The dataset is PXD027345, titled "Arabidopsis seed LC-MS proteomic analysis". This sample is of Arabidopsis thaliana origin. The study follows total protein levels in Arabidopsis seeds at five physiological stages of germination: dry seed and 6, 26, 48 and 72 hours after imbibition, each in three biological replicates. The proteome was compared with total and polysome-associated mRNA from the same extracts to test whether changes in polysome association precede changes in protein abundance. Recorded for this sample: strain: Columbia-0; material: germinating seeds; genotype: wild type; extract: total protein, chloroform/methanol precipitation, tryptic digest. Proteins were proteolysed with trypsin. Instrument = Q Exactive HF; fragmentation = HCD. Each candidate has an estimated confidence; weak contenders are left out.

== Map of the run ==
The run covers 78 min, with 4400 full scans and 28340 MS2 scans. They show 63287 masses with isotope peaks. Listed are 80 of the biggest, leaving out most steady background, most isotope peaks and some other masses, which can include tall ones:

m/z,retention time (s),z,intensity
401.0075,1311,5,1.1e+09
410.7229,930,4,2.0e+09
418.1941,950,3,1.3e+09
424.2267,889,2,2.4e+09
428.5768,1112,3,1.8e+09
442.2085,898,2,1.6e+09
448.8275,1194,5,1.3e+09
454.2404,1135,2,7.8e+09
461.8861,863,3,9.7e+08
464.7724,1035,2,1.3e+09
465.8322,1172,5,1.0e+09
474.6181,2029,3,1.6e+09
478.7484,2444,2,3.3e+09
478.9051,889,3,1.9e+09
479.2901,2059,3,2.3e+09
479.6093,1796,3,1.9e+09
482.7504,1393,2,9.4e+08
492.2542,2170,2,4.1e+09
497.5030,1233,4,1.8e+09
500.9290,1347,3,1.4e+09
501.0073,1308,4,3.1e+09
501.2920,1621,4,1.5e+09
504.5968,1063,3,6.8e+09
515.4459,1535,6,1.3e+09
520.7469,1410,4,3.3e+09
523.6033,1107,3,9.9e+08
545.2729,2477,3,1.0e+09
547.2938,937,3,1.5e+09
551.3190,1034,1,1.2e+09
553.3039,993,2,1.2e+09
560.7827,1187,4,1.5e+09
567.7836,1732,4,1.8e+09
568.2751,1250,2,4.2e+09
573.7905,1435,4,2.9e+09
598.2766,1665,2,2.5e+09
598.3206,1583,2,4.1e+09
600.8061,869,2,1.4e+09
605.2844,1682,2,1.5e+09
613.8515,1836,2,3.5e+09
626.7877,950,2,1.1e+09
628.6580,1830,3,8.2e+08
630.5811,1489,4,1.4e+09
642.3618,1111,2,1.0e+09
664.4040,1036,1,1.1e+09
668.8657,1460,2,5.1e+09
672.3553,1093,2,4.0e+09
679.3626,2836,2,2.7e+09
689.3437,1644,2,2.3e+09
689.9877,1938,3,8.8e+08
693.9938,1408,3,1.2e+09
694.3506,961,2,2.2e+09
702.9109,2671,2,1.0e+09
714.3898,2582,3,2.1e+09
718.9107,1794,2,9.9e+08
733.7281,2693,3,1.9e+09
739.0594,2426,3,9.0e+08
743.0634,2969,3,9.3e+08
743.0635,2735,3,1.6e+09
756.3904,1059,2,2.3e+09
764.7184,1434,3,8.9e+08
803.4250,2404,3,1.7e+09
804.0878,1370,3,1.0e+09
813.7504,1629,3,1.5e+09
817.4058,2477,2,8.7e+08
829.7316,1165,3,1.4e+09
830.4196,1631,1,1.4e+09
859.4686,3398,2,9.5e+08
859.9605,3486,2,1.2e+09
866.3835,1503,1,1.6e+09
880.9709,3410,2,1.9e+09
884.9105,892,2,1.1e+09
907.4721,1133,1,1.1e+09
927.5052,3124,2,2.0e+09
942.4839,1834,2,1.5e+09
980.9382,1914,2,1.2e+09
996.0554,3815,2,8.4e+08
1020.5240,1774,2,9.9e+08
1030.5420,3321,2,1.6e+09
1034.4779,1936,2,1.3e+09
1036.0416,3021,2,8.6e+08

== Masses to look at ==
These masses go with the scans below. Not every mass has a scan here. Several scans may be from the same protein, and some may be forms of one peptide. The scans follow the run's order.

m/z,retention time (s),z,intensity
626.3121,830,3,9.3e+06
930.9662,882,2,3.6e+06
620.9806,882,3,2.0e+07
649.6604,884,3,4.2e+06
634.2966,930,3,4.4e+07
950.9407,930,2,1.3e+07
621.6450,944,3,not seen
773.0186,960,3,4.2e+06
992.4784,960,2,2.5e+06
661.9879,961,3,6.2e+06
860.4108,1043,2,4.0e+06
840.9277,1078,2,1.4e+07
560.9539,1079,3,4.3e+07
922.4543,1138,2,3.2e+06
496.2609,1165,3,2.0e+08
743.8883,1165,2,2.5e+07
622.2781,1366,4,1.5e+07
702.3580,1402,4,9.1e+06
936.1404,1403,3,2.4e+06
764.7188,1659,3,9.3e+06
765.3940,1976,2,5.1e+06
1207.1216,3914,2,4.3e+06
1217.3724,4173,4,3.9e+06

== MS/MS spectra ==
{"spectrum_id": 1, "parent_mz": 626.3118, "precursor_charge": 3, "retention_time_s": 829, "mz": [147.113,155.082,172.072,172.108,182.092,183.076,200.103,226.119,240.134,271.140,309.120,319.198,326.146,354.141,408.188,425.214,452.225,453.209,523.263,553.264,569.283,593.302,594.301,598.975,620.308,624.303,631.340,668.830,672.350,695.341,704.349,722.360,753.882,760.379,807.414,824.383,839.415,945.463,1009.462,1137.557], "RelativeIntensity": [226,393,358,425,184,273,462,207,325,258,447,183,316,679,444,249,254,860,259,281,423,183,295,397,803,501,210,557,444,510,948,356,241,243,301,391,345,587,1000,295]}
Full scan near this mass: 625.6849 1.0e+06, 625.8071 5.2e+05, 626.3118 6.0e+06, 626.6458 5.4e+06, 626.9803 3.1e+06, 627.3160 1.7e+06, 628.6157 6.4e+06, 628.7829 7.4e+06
Peak annotations: 147.113 = y1; 319.198 = y3; 553.264 = y5; 624.303 = y6; 695.341 = y7; 824.383 = y8; 1009.462 = y10; 1137.557 = y11; 569.283 = y11++; 668.830 = y13++; 704.349 = y14++; 753.882 = y15++; 839.415 = y17++; 200.103 = b2; 631.340 = y7-CH4SO; 760.379 = y8-CH4SO; 945.463 = y10-CH4SO; 672.350 = y14-CH4SO++; 807.414 = y17-CH4SO++; 182.092 = b2-H2O; 183.076 = b2-NH3; 354.141 = b4-NH3; 452.225 = b5-H2O; 453.209 = b5-NH3; 523.263 = b6-H2O; 594.301 = b7-H2O; 722.360 = b8-H2O; 172.108 = a2; 620.308 = precursor-H2O+++; 172.072 = internal GN; 271.140 = internal GNV
Peptide call: QAGNVAAQKGQEAASM(ox)TAK - very strong

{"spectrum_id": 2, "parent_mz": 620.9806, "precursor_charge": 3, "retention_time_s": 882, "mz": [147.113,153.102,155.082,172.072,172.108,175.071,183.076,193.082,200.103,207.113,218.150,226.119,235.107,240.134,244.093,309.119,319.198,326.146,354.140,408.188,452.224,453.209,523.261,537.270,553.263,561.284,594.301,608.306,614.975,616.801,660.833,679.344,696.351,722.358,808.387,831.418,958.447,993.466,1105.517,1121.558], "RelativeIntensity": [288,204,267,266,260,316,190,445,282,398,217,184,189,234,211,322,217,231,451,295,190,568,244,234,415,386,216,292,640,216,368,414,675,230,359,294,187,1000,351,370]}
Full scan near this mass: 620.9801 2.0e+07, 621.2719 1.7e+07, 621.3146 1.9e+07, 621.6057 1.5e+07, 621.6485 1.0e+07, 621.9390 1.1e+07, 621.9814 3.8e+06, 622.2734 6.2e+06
Relative to scan 1, the neutral mass is about 15.99 Da lighter. The peaks in common include that scan's b2, y1 and y3. Shifted by that mass: scan 1's y5 to 537.270, y6 to 608.306, y7 to 679.344, y8 to 808.387, y10 to 993.466.
Peak annotations: 147.113 = y1; 218.150 = y2; 319.198 = y3; 537.270 = y5; 608.306 = y6; 679.344 = y7; 808.387 = y8; 993.466 = y10; 1121.558 = y11; 561.284 = y11++; 660.833 = y13++; 696.351 = y14++; 831.418 = y17++; 200.103 = b2; 616.801 = y12-NH3++; 183.076 = b2-NH3; 354.140 = b4-NH3; 452.224 = b5-H2O; 453.209 = b5-NH3; 523.261 = b6-H2O; 594.301 = b7-H2O; 722.358 = b8-H2O; 172.108 = a2; 614.975 = precursor-H2O+++; 172.072 = internal GN
Peptide call: QAGNVAAQKGQEAASMTAK - very strong

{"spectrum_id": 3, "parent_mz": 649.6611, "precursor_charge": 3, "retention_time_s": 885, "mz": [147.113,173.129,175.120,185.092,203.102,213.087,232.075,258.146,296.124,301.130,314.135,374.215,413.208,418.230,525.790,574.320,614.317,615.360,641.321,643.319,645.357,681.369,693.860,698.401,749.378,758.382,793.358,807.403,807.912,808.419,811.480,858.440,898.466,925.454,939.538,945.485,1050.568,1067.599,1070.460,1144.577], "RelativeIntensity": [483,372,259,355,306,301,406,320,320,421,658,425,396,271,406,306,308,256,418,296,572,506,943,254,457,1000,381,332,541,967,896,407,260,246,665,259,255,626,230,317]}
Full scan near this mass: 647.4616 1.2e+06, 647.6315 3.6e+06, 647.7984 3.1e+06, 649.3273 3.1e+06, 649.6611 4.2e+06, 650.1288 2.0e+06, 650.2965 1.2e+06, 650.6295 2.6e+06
Peak annotations: 147.113 = y1; 418.230 = y4; 574.320 = y6; 645.357 = y7; 808.419 = y8; 945.485 = y9; 1144.577 = y12; 693.860 = y15++; 758.382 = y16++; 807.912 = y17++; 858.440 = y18++; 258.146 = y2-H2O; 749.378 = y16-H2O++; 213.087 = b2-H2O; 314.135 = b3-H2O; 413.208 = b4-H2O; 203.102 = a2; 643.319 = precursor-H2O+++; 301.130 = internal HY
Peptide call: ETTVEGGKGAAHYAGVAAEK isolated at M+1 - very strong

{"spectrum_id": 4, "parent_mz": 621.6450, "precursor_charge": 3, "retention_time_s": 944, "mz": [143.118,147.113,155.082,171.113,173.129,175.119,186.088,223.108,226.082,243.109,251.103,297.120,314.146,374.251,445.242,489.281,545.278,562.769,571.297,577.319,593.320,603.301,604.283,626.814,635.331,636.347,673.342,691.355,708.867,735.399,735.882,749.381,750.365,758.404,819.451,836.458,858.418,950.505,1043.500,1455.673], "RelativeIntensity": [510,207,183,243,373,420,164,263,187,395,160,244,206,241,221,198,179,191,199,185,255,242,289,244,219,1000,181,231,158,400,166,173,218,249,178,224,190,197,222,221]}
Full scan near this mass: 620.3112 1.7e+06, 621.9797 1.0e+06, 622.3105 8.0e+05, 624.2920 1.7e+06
Peak annotations: 147.113 = y1; 858.418 = b18++
Peptide call: QAGN(deam)VAAQKGQEAASMTAK isolated at M+1 - very weak; EEVSAVKYVPYEEYR isolated at M+2 - very weak; QAGNVAAQ(deam)KGQEAASMTAK isolated at M+1 - very weak; Q(deam)AGNVAAQKGQEAASMTAK isolated at M+1 - very weak

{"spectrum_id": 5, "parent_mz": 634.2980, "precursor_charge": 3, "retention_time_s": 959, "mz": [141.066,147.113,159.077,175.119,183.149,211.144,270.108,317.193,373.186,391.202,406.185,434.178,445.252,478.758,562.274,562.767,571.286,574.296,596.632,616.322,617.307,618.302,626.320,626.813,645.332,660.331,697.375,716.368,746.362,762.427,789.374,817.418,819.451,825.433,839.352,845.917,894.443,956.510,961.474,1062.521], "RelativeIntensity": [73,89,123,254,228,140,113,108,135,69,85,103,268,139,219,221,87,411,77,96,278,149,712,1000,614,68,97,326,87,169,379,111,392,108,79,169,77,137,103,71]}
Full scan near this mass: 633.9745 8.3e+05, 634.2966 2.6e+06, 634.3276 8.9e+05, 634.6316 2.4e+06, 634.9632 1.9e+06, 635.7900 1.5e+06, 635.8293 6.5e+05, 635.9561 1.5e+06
Peak annotations: 175.119 = y1; 317.193 = y3; 445.252 = y4; 574.296 = y5; 645.332 = y6; 716.368 = y7; 817.418 = y8; 961.474 = y10; 1062.521 = y11; 660.331 = y13++; 159.077 = b2; 141.066 = b2-H2O; 270.108 = b3-H2O
Peptide call: ASEYMKETGSTAAEQAAR - very strong

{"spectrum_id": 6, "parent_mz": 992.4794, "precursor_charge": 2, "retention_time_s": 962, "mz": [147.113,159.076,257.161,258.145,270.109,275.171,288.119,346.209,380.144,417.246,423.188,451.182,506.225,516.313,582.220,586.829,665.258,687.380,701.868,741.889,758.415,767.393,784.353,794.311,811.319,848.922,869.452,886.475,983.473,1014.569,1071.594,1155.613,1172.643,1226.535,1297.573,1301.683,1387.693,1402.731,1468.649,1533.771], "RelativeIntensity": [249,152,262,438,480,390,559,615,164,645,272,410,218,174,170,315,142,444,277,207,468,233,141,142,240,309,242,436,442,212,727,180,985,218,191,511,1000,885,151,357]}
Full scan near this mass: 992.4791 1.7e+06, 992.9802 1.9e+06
Peak annotations: 147.113 = y1; 275.171 = y2; 346.209 = y3; 417.246 = y4; 516.313 = y5; 687.380 = y7; 758.415 = y8; 886.475 = y9; 1014.569 = y10; 1071.594 = y11; 1172.643 = y12; 586.829 = y12++; 1301.683 = y13; 1402.731 = y14; 701.868 = y14++; 1533.771 = y15; 767.393 = y15++; 848.922 = y16++; 159.076 = b2; 288.119 = b3; 451.182 = b4; 582.220 = b5; 1226.535 = b11; 1297.573 = b12; 1468.649 = b14; 784.353 = b15++; 257.161 = y2-H2O; 258.145 = y2-NH3; 869.452 = y9-NH3; 1155.613 = y12-NH3; 270.109 = b3-H2O; 665.258 = b6-H2O; 423.188 = a4; 983.473 = precursor-H2O++; 380.144 = internal SEY
Peptide call: ASEYMTETGKQAGNVAAQK - very strong

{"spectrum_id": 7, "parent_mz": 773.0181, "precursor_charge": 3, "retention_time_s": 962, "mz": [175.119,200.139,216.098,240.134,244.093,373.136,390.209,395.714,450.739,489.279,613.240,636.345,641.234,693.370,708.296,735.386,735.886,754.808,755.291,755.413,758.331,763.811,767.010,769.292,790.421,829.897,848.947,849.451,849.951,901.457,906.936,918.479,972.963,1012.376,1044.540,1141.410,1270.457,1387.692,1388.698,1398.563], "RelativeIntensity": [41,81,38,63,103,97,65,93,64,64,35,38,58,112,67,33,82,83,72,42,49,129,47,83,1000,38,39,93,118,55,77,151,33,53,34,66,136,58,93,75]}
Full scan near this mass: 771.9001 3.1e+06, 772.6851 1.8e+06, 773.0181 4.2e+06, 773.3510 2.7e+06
Peak annotations: 175.119 = y1; 390.209 = y4; 489.279 = y5; 636.345 = y6; 693.370 = y7; 790.421 = y8; 395.714 = y8++; 918.479 = y9; 906.936 = y17++; 244.093 = b2; 373.136 = b3; 641.234 = b5; 769.292 = b6; 1012.376 = b9; 1141.410 = b10; 1270.457 = b11; 1398.563 = b12; 763.811 = b13++; 901.457 = y9-NH3; 450.739 = y9-H2O++; 829.897 = y16-NH3++; 754.808 = b13-H2O++; 755.291 = b13-NH3++; 216.098 = a2; 613.240 = a5; 767.010 = precursor-NH3+++
Peptide call: DQEMHQGGEEEKQPGFVSGAR isolated at M+1 - very strong

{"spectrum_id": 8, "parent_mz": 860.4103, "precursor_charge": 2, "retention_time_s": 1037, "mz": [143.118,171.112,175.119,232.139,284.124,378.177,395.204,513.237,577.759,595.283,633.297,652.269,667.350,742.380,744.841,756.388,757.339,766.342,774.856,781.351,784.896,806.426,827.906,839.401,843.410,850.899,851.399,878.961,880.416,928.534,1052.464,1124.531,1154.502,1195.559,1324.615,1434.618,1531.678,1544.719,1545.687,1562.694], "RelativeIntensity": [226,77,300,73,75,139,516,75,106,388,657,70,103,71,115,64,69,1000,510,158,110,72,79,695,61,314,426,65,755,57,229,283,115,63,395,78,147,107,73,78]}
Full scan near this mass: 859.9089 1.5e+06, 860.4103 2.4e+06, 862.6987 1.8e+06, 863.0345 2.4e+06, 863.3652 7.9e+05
Peak annotations: 175.119 = y1; 232.139 = y2; 395.204 = y3; 595.283 = y5; 781.351 = y7; 880.416 = y8; 1052.464 = y10; 633.297 = y12++; 774.856 = y15++; 171.112 = b2; 667.350 = b7; 839.401 = b9; 1124.531 = b12; 1195.559 = b13; 1324.615 = b14; 378.177 = y3-NH3; 1434.618 = y14-NH3; 1531.678 = y15-NH3; 766.342 = y15-NH3++; 143.118 = a2; 850.899 = precursor-H2O++; 851.399 = precursor-NH3++; 284.124 = internal PGE
Peptide call: GIPGEGRGDVGEAEYGR isolated at M+1 - very strong

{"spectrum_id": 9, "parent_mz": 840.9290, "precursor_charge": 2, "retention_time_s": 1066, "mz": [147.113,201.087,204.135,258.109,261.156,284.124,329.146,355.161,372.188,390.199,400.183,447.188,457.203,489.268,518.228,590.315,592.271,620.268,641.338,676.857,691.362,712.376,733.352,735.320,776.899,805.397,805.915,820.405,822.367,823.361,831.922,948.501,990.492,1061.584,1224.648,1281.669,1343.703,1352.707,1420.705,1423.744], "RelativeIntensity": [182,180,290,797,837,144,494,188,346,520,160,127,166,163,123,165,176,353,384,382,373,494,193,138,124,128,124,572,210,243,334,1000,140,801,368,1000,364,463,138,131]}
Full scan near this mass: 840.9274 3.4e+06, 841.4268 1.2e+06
Peak annotations: 147.113 = y1; 204.135 = y2; 261.156 = y3; 390.199 = y4; 489.268 = y5; 590.315 = y6; 691.362 = y7; 820.405 = y8; 948.501 = y9; 1061.584 = y10; 1224.648 = y11; 1281.669 = y12; 641.338 = y12++; 1352.707 = y13; 676.857 = y13++; 1423.744 = y14; 712.376 = y14++; 776.899 = y15++; 258.109 = b3; 329.146 = b4; 400.183 = b5; 457.203 = b6; 620.268 = b7; 733.352 = b8; 990.492 = b10; 1420.705 = b14; 372.188 = y4-H2O; 592.271 = a7; 831.922 = precursor-H2O++; 201.087 = internal EA
Peptide call: AGEAAGYIKETTVEGGK - very strong

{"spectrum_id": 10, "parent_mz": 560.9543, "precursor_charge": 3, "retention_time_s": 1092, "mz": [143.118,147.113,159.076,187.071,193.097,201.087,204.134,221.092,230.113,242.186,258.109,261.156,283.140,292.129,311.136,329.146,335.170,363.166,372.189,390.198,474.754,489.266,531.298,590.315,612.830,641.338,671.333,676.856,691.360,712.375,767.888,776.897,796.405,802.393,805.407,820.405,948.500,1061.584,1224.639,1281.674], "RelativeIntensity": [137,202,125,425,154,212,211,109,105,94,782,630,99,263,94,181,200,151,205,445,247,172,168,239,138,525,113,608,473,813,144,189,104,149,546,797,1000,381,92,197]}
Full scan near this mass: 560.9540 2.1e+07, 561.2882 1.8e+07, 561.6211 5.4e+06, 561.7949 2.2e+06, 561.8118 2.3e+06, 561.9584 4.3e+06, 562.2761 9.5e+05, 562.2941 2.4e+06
Same neutral mass as scan 9, in a different charge state and at about the same time. Shared peaks include scan 9's y9, y10, y11, y12, y12++, y13++, y14++ and y15++.
Peak annotations: 147.113 = y1; 204.134 = y2; 261.156 = y3; 390.198 = y4; 489.266 = y5; 590.315 = y6; 691.360 = y7; 820.405 = y8; 948.500 = y9; 474.754 = y9++; 1061.584 = y10; 531.298 = y10++; 1224.639 = y11; 612.830 = y11++; 1281.674 = y12; 641.338 = y12++; 676.856 = y13++; 712.375 = y14++; 776.897 = y15++; 805.407 = y16++; 258.109 = b3; 329.146 = b4; 372.189 = y4-H2O; 802.393 = y8-H2O; 796.405 = y16-H2O++; 311.136 = b4-H2O; 230.113 = a3; 159.076 = internal GE-CO; 187.071 = internal GE; 193.097 = internal GY-CO; 201.087 = internal EA; 221.092 = internal GY; 242.186 = internal IK; 292.129 = internal AGY; 363.166 = internal AAGY
Peptide call: AGEAAGYIKETTVEGGK - very strong

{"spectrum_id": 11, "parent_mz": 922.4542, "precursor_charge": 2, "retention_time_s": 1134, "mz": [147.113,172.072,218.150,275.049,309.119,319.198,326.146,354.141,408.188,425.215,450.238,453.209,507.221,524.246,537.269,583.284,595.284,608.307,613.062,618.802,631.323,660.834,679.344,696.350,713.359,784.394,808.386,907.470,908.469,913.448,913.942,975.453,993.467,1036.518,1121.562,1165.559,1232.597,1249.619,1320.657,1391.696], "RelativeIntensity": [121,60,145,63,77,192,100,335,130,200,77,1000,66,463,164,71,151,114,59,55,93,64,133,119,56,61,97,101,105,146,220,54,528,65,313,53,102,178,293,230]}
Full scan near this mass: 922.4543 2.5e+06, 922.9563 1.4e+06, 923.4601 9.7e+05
Compared with scan 2, the neutral mass is about 17.03 Da lighter. Recurring here: scan 2's y5, y6, y7, y8, y10, y11, y13++ and y14++.
Peak annotations: 147.113 = y1; 218.150 = y2; 319.198 = y3; 450.238 = y4; 537.269 = y5; 608.307 = y6; 679.344 = y7; 808.386 = y8; 993.467 = y10; 1121.562 = y11; 1249.619 = y12; 1320.657 = y13; 660.834 = y13++; 1391.696 = y14; 696.350 = y14++; 354.141 = b4; 453.209 = b5; 524.246 = b6; 595.284 = b7; 1036.518 = b11; 1165.559 = b12; 583.284 = b12++; 618.802 = b13++; 975.453 = y10-H2O; 1232.597 = y12-NH3; 507.221 = b6-NH3; 326.146 = a4; 425.215 = a5; 913.448 = precursor-H2O++; 913.942 = precursor-NH3++; 172.072 = internal GN
Peptide call: (pyro)-QAGNVAAQKGQEAASMTAK - very strong

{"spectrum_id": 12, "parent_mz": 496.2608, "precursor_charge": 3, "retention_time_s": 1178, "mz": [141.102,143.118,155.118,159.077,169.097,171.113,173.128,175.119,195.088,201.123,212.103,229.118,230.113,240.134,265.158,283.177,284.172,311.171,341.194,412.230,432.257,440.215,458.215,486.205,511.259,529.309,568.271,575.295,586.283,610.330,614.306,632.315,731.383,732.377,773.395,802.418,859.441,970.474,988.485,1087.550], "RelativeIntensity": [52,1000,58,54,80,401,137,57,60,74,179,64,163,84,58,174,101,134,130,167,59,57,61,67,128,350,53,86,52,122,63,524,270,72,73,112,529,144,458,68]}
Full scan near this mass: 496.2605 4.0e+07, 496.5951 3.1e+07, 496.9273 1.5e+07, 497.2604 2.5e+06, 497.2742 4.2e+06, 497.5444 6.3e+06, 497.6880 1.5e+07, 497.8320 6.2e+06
Peak annotations: 284.172 = y2; 341.194 = y3; 412.230 = y4; 575.295 = y5; 632.315 = y6; 731.383 = y7; 802.418 = y8; 859.441 = y9; 988.485 = y10; 1087.550 = y11; 171.113 = b2; 970.474 = y10-H2O; 614.306 = y13-H2O++; 143.118 = a2; 159.077 = internal GT; 173.128 = internal TV-CO; 195.088 = internal GH; 201.123 = internal TV; 212.103 = internal AGT-H2O; 229.118 = internal VE; 230.113 = internal AGT
Peptide call: AVAGTVEGAVGYAGHK - very strong

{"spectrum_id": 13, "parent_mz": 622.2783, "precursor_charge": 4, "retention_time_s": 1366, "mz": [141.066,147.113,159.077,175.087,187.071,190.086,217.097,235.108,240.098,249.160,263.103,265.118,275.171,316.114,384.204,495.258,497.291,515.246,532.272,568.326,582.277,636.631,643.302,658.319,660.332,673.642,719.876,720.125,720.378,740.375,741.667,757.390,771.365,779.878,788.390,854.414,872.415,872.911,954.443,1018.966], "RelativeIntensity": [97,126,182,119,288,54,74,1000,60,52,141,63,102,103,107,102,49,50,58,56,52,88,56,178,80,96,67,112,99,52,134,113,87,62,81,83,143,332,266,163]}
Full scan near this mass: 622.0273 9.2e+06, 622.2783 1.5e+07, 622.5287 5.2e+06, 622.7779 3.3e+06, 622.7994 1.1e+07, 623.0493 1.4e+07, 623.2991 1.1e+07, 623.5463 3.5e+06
Peak annotations: 147.113 = y1; 275.171 = y3; 495.258 = y5; 658.319 = y6; 757.390 = y7; 872.415 = y8; 779.878 = y14++; 872.911 = y16++; 582.277 = y16+++; 954.443 = y17++; 636.631 = y17+++; 1018.966 = y18++; 741.667 = y20+++; 263.103 = b2; 771.365 = y14-NH3++; 235.108 = a2; 159.077 = internal GE-CO; 187.071 = internal GE; 316.114 = internal GEE
Peptide call: DFGEEYGEERGSEKDVYGYGAK isolated at M+1 - very strong

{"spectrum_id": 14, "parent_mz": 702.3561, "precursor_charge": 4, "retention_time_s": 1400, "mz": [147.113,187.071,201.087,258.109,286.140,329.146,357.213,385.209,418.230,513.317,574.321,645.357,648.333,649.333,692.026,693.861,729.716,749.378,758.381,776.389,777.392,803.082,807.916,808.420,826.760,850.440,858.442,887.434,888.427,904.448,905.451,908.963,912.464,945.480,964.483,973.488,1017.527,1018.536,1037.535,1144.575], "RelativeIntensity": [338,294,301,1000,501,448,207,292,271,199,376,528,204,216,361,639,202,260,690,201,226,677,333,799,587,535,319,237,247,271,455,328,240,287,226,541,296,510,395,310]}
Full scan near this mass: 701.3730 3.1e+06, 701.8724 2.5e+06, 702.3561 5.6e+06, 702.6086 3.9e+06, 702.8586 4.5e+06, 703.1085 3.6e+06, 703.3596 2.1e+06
Against scan 9, this peptide measures about 1125.55 Da heavier. The peaks in common include that scan's b3, b4 and y1.
Peak annotations: 147.113 = y1; 418.230 = y4; 574.321 = y6; 645.357 = y7; 808.420 = y8; 945.480 = y9; 1144.575 = y12; 693.861 = y15++; 758.381 = y16++; 807.916 = y17++; 858.442 = y18++; 908.963 = y19++; 973.488 = y20++; 1037.535 = y21++; 692.026 = y21+++; 729.716 = y22+++; 803.082 = y24+++; 826.760 = y25+++; 850.440 = y26+++; 912.464 = y28+++; 258.109 = b3; 329.146 = b4; 887.434 = b28+++; 749.378 = y16-H2O++; 964.483 = y20-H2O++; 187.071 = internal GE; 201.087 = internal EA
Peptide call: AGEAAGYIKETTVEGGKGAAHYAGVAAEK - very strong
Probable co-eluting peptide: GLDVIQQAQSGTGK, 2+, precursor 701.37. Ions: 286.140 = b3; 385.209 = b4; 648.333 = y7; 776.389 = y8; 904.448 = y9; 1017.527 = y10

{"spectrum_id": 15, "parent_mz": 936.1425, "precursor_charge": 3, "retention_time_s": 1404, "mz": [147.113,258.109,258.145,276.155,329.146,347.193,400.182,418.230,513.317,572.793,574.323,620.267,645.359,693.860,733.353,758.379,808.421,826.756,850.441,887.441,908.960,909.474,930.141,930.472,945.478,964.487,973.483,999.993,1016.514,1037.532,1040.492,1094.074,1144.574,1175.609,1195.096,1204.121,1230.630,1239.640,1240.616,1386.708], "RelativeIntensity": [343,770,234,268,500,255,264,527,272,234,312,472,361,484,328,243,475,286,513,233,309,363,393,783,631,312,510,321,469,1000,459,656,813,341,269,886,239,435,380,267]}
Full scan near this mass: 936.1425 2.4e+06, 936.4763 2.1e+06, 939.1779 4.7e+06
Same neutral mass as scan 14, at another charge and at about the same time. Recurring here: that scan's y9, y12, y15++, y16++, y19++, y20++, y21++ and y26+++.
Peak annotations: 147.113 = y1; 276.155 = y2; 347.193 = y3; 418.230 = y4; 574.323 = y6; 645.359 = y7; 808.421 = y8; 945.478 = y9; 1016.514 = y10; 1144.574 = y12; 572.793 = y12++; 1386.708 = y15; 693.860 = y15++; 758.379 = y16++; 908.960 = y19++; 973.483 = y20++; 1037.532 = y21++; 1094.074 = y22++; 1175.609 = y23++; 1204.121 = y24++; 1239.640 = y25++; 850.441 = y26+++; 258.109 = b3; 329.146 = b4; 400.182 = b5; 620.267 = b7; 733.353 = b8; 999.993 = b21++; 1195.096 = b25++; 258.145 = y2-H2O; 964.487 = y20-H2O++; 887.441 = b19-NH3++; 930.141 = precursor-H2O+++; 930.472 = precursor-NH3+++
Peptide call: AGEAAGYIKETTVEGGKGAAHYAGVAAEK - very strong

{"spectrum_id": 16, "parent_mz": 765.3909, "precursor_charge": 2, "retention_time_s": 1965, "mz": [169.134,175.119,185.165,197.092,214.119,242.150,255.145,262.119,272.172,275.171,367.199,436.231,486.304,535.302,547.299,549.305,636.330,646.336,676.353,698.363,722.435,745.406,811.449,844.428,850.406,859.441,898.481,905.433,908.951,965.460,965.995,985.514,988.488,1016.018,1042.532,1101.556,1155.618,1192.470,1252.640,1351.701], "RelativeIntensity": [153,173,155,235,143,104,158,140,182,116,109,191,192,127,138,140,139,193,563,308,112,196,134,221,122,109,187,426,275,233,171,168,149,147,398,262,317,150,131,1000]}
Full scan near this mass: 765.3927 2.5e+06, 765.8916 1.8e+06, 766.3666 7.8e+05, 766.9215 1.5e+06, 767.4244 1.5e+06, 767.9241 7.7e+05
Peak annotations: 859.441 = y9; 988.488 = y10; 214.119 = b2; 898.481 = b10
Peptide call: (carb)-AVAGTVEGAVGYAGHK - very weak

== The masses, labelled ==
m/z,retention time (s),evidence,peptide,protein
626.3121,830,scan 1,QAGNVAAQKGQEAASM(ox)TAK,hypothetical protein (A0A7G2EGW6)
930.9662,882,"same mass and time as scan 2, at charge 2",QAGNVAAQKGQEAASMTAK,hypothetical protein (A0A7G2EGW6)
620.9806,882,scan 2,QAGNVAAQKGQEAASMTAK,hypothetical protein (A0A7G2EGW6)
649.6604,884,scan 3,ETTVEGGKGAAHYAGVAAEK isolated at M+1,hypothetical protein (A0A7G2EGW6)
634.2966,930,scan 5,ASEYMKETGSTAAEQAAR,hypothetical protein (A0A7G2EGW6)
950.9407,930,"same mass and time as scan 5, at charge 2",ASEYMKETGSTAAEQAAR,hypothetical protein (A0A7G2EGW6)
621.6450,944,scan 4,QAGN(deam)VAAQKGQEAASMTAK isolated at M+1 (only a guess),"hypothetical protein (A0A7G2EGW6), if the peptide is right"
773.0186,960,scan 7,DQEMHQGGEEEKQPGFVSGAR isolated at M+1,hypothetical protein (A0A7G2EGW6)
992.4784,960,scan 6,ASEYMTETGKQAGNVAAQK,hypothetical protein (A0A7G2EGW6)
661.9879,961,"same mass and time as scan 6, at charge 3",ASEYMTETGKQAGNVAAQK,hypothetical protein (A0A7G2EGW6)
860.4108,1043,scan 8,GIPGEGRGDVGEAEYGR isolated at M+1,hypothetical protein (A0A7G2EGW6)
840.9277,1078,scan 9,AGEAAGYIKETTVEGGK,hypothetical protein (A0A7G2EGW6)
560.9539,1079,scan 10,AGEAAGYIKETTVEGGK,hypothetical protein (A0A7G2EGW6)
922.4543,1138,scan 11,(pyro)-QAGNVAAQKGQEAASMTAK,hypothetical protein (A0A7G2EGW6)
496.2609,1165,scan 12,AVAGTVEGAVGYAGHK,hypothetical protein (A0A7G2EGW6)
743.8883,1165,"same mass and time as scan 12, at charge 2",AVAGTVEGAVGYAGHK,hypothetical protein (A0A7G2EGW6)
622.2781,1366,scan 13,DFGEEYGEERGSEKDVYGYGAK isolated at M+1,hypothetical protein (A0A7G2EGW6)
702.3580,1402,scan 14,AGEAAGYIKETTVEGGKGAAHYAGVAAEK,hypothetical protein (A0A7G2EGW6)
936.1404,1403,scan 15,AGEAAGYIKETTVEGGKGAAHYAGVAAEK,hypothetical protein (A0A7G2EGW6)
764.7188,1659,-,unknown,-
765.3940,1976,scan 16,(carb)-AVAGTVEGAVGYAGHK (only a guess),"hypothetical protein (A0A7G2EGW6), if the peptide is right"
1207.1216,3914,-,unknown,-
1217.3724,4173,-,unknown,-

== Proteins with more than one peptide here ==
- Scans 1, 2, 3, 5, 6, 7, 8, 9, 10, 11, 12, 13, 14 and 15: 10 peptides of hypothetical protein (AT9943_LOCUS9247, A0A7G2EGW6). These scans cover residues 626-643, 666-694, 703-731, 753-768, 806-826 and 828-866 of its 957 residues. Scans 4 and 16 may belong here too.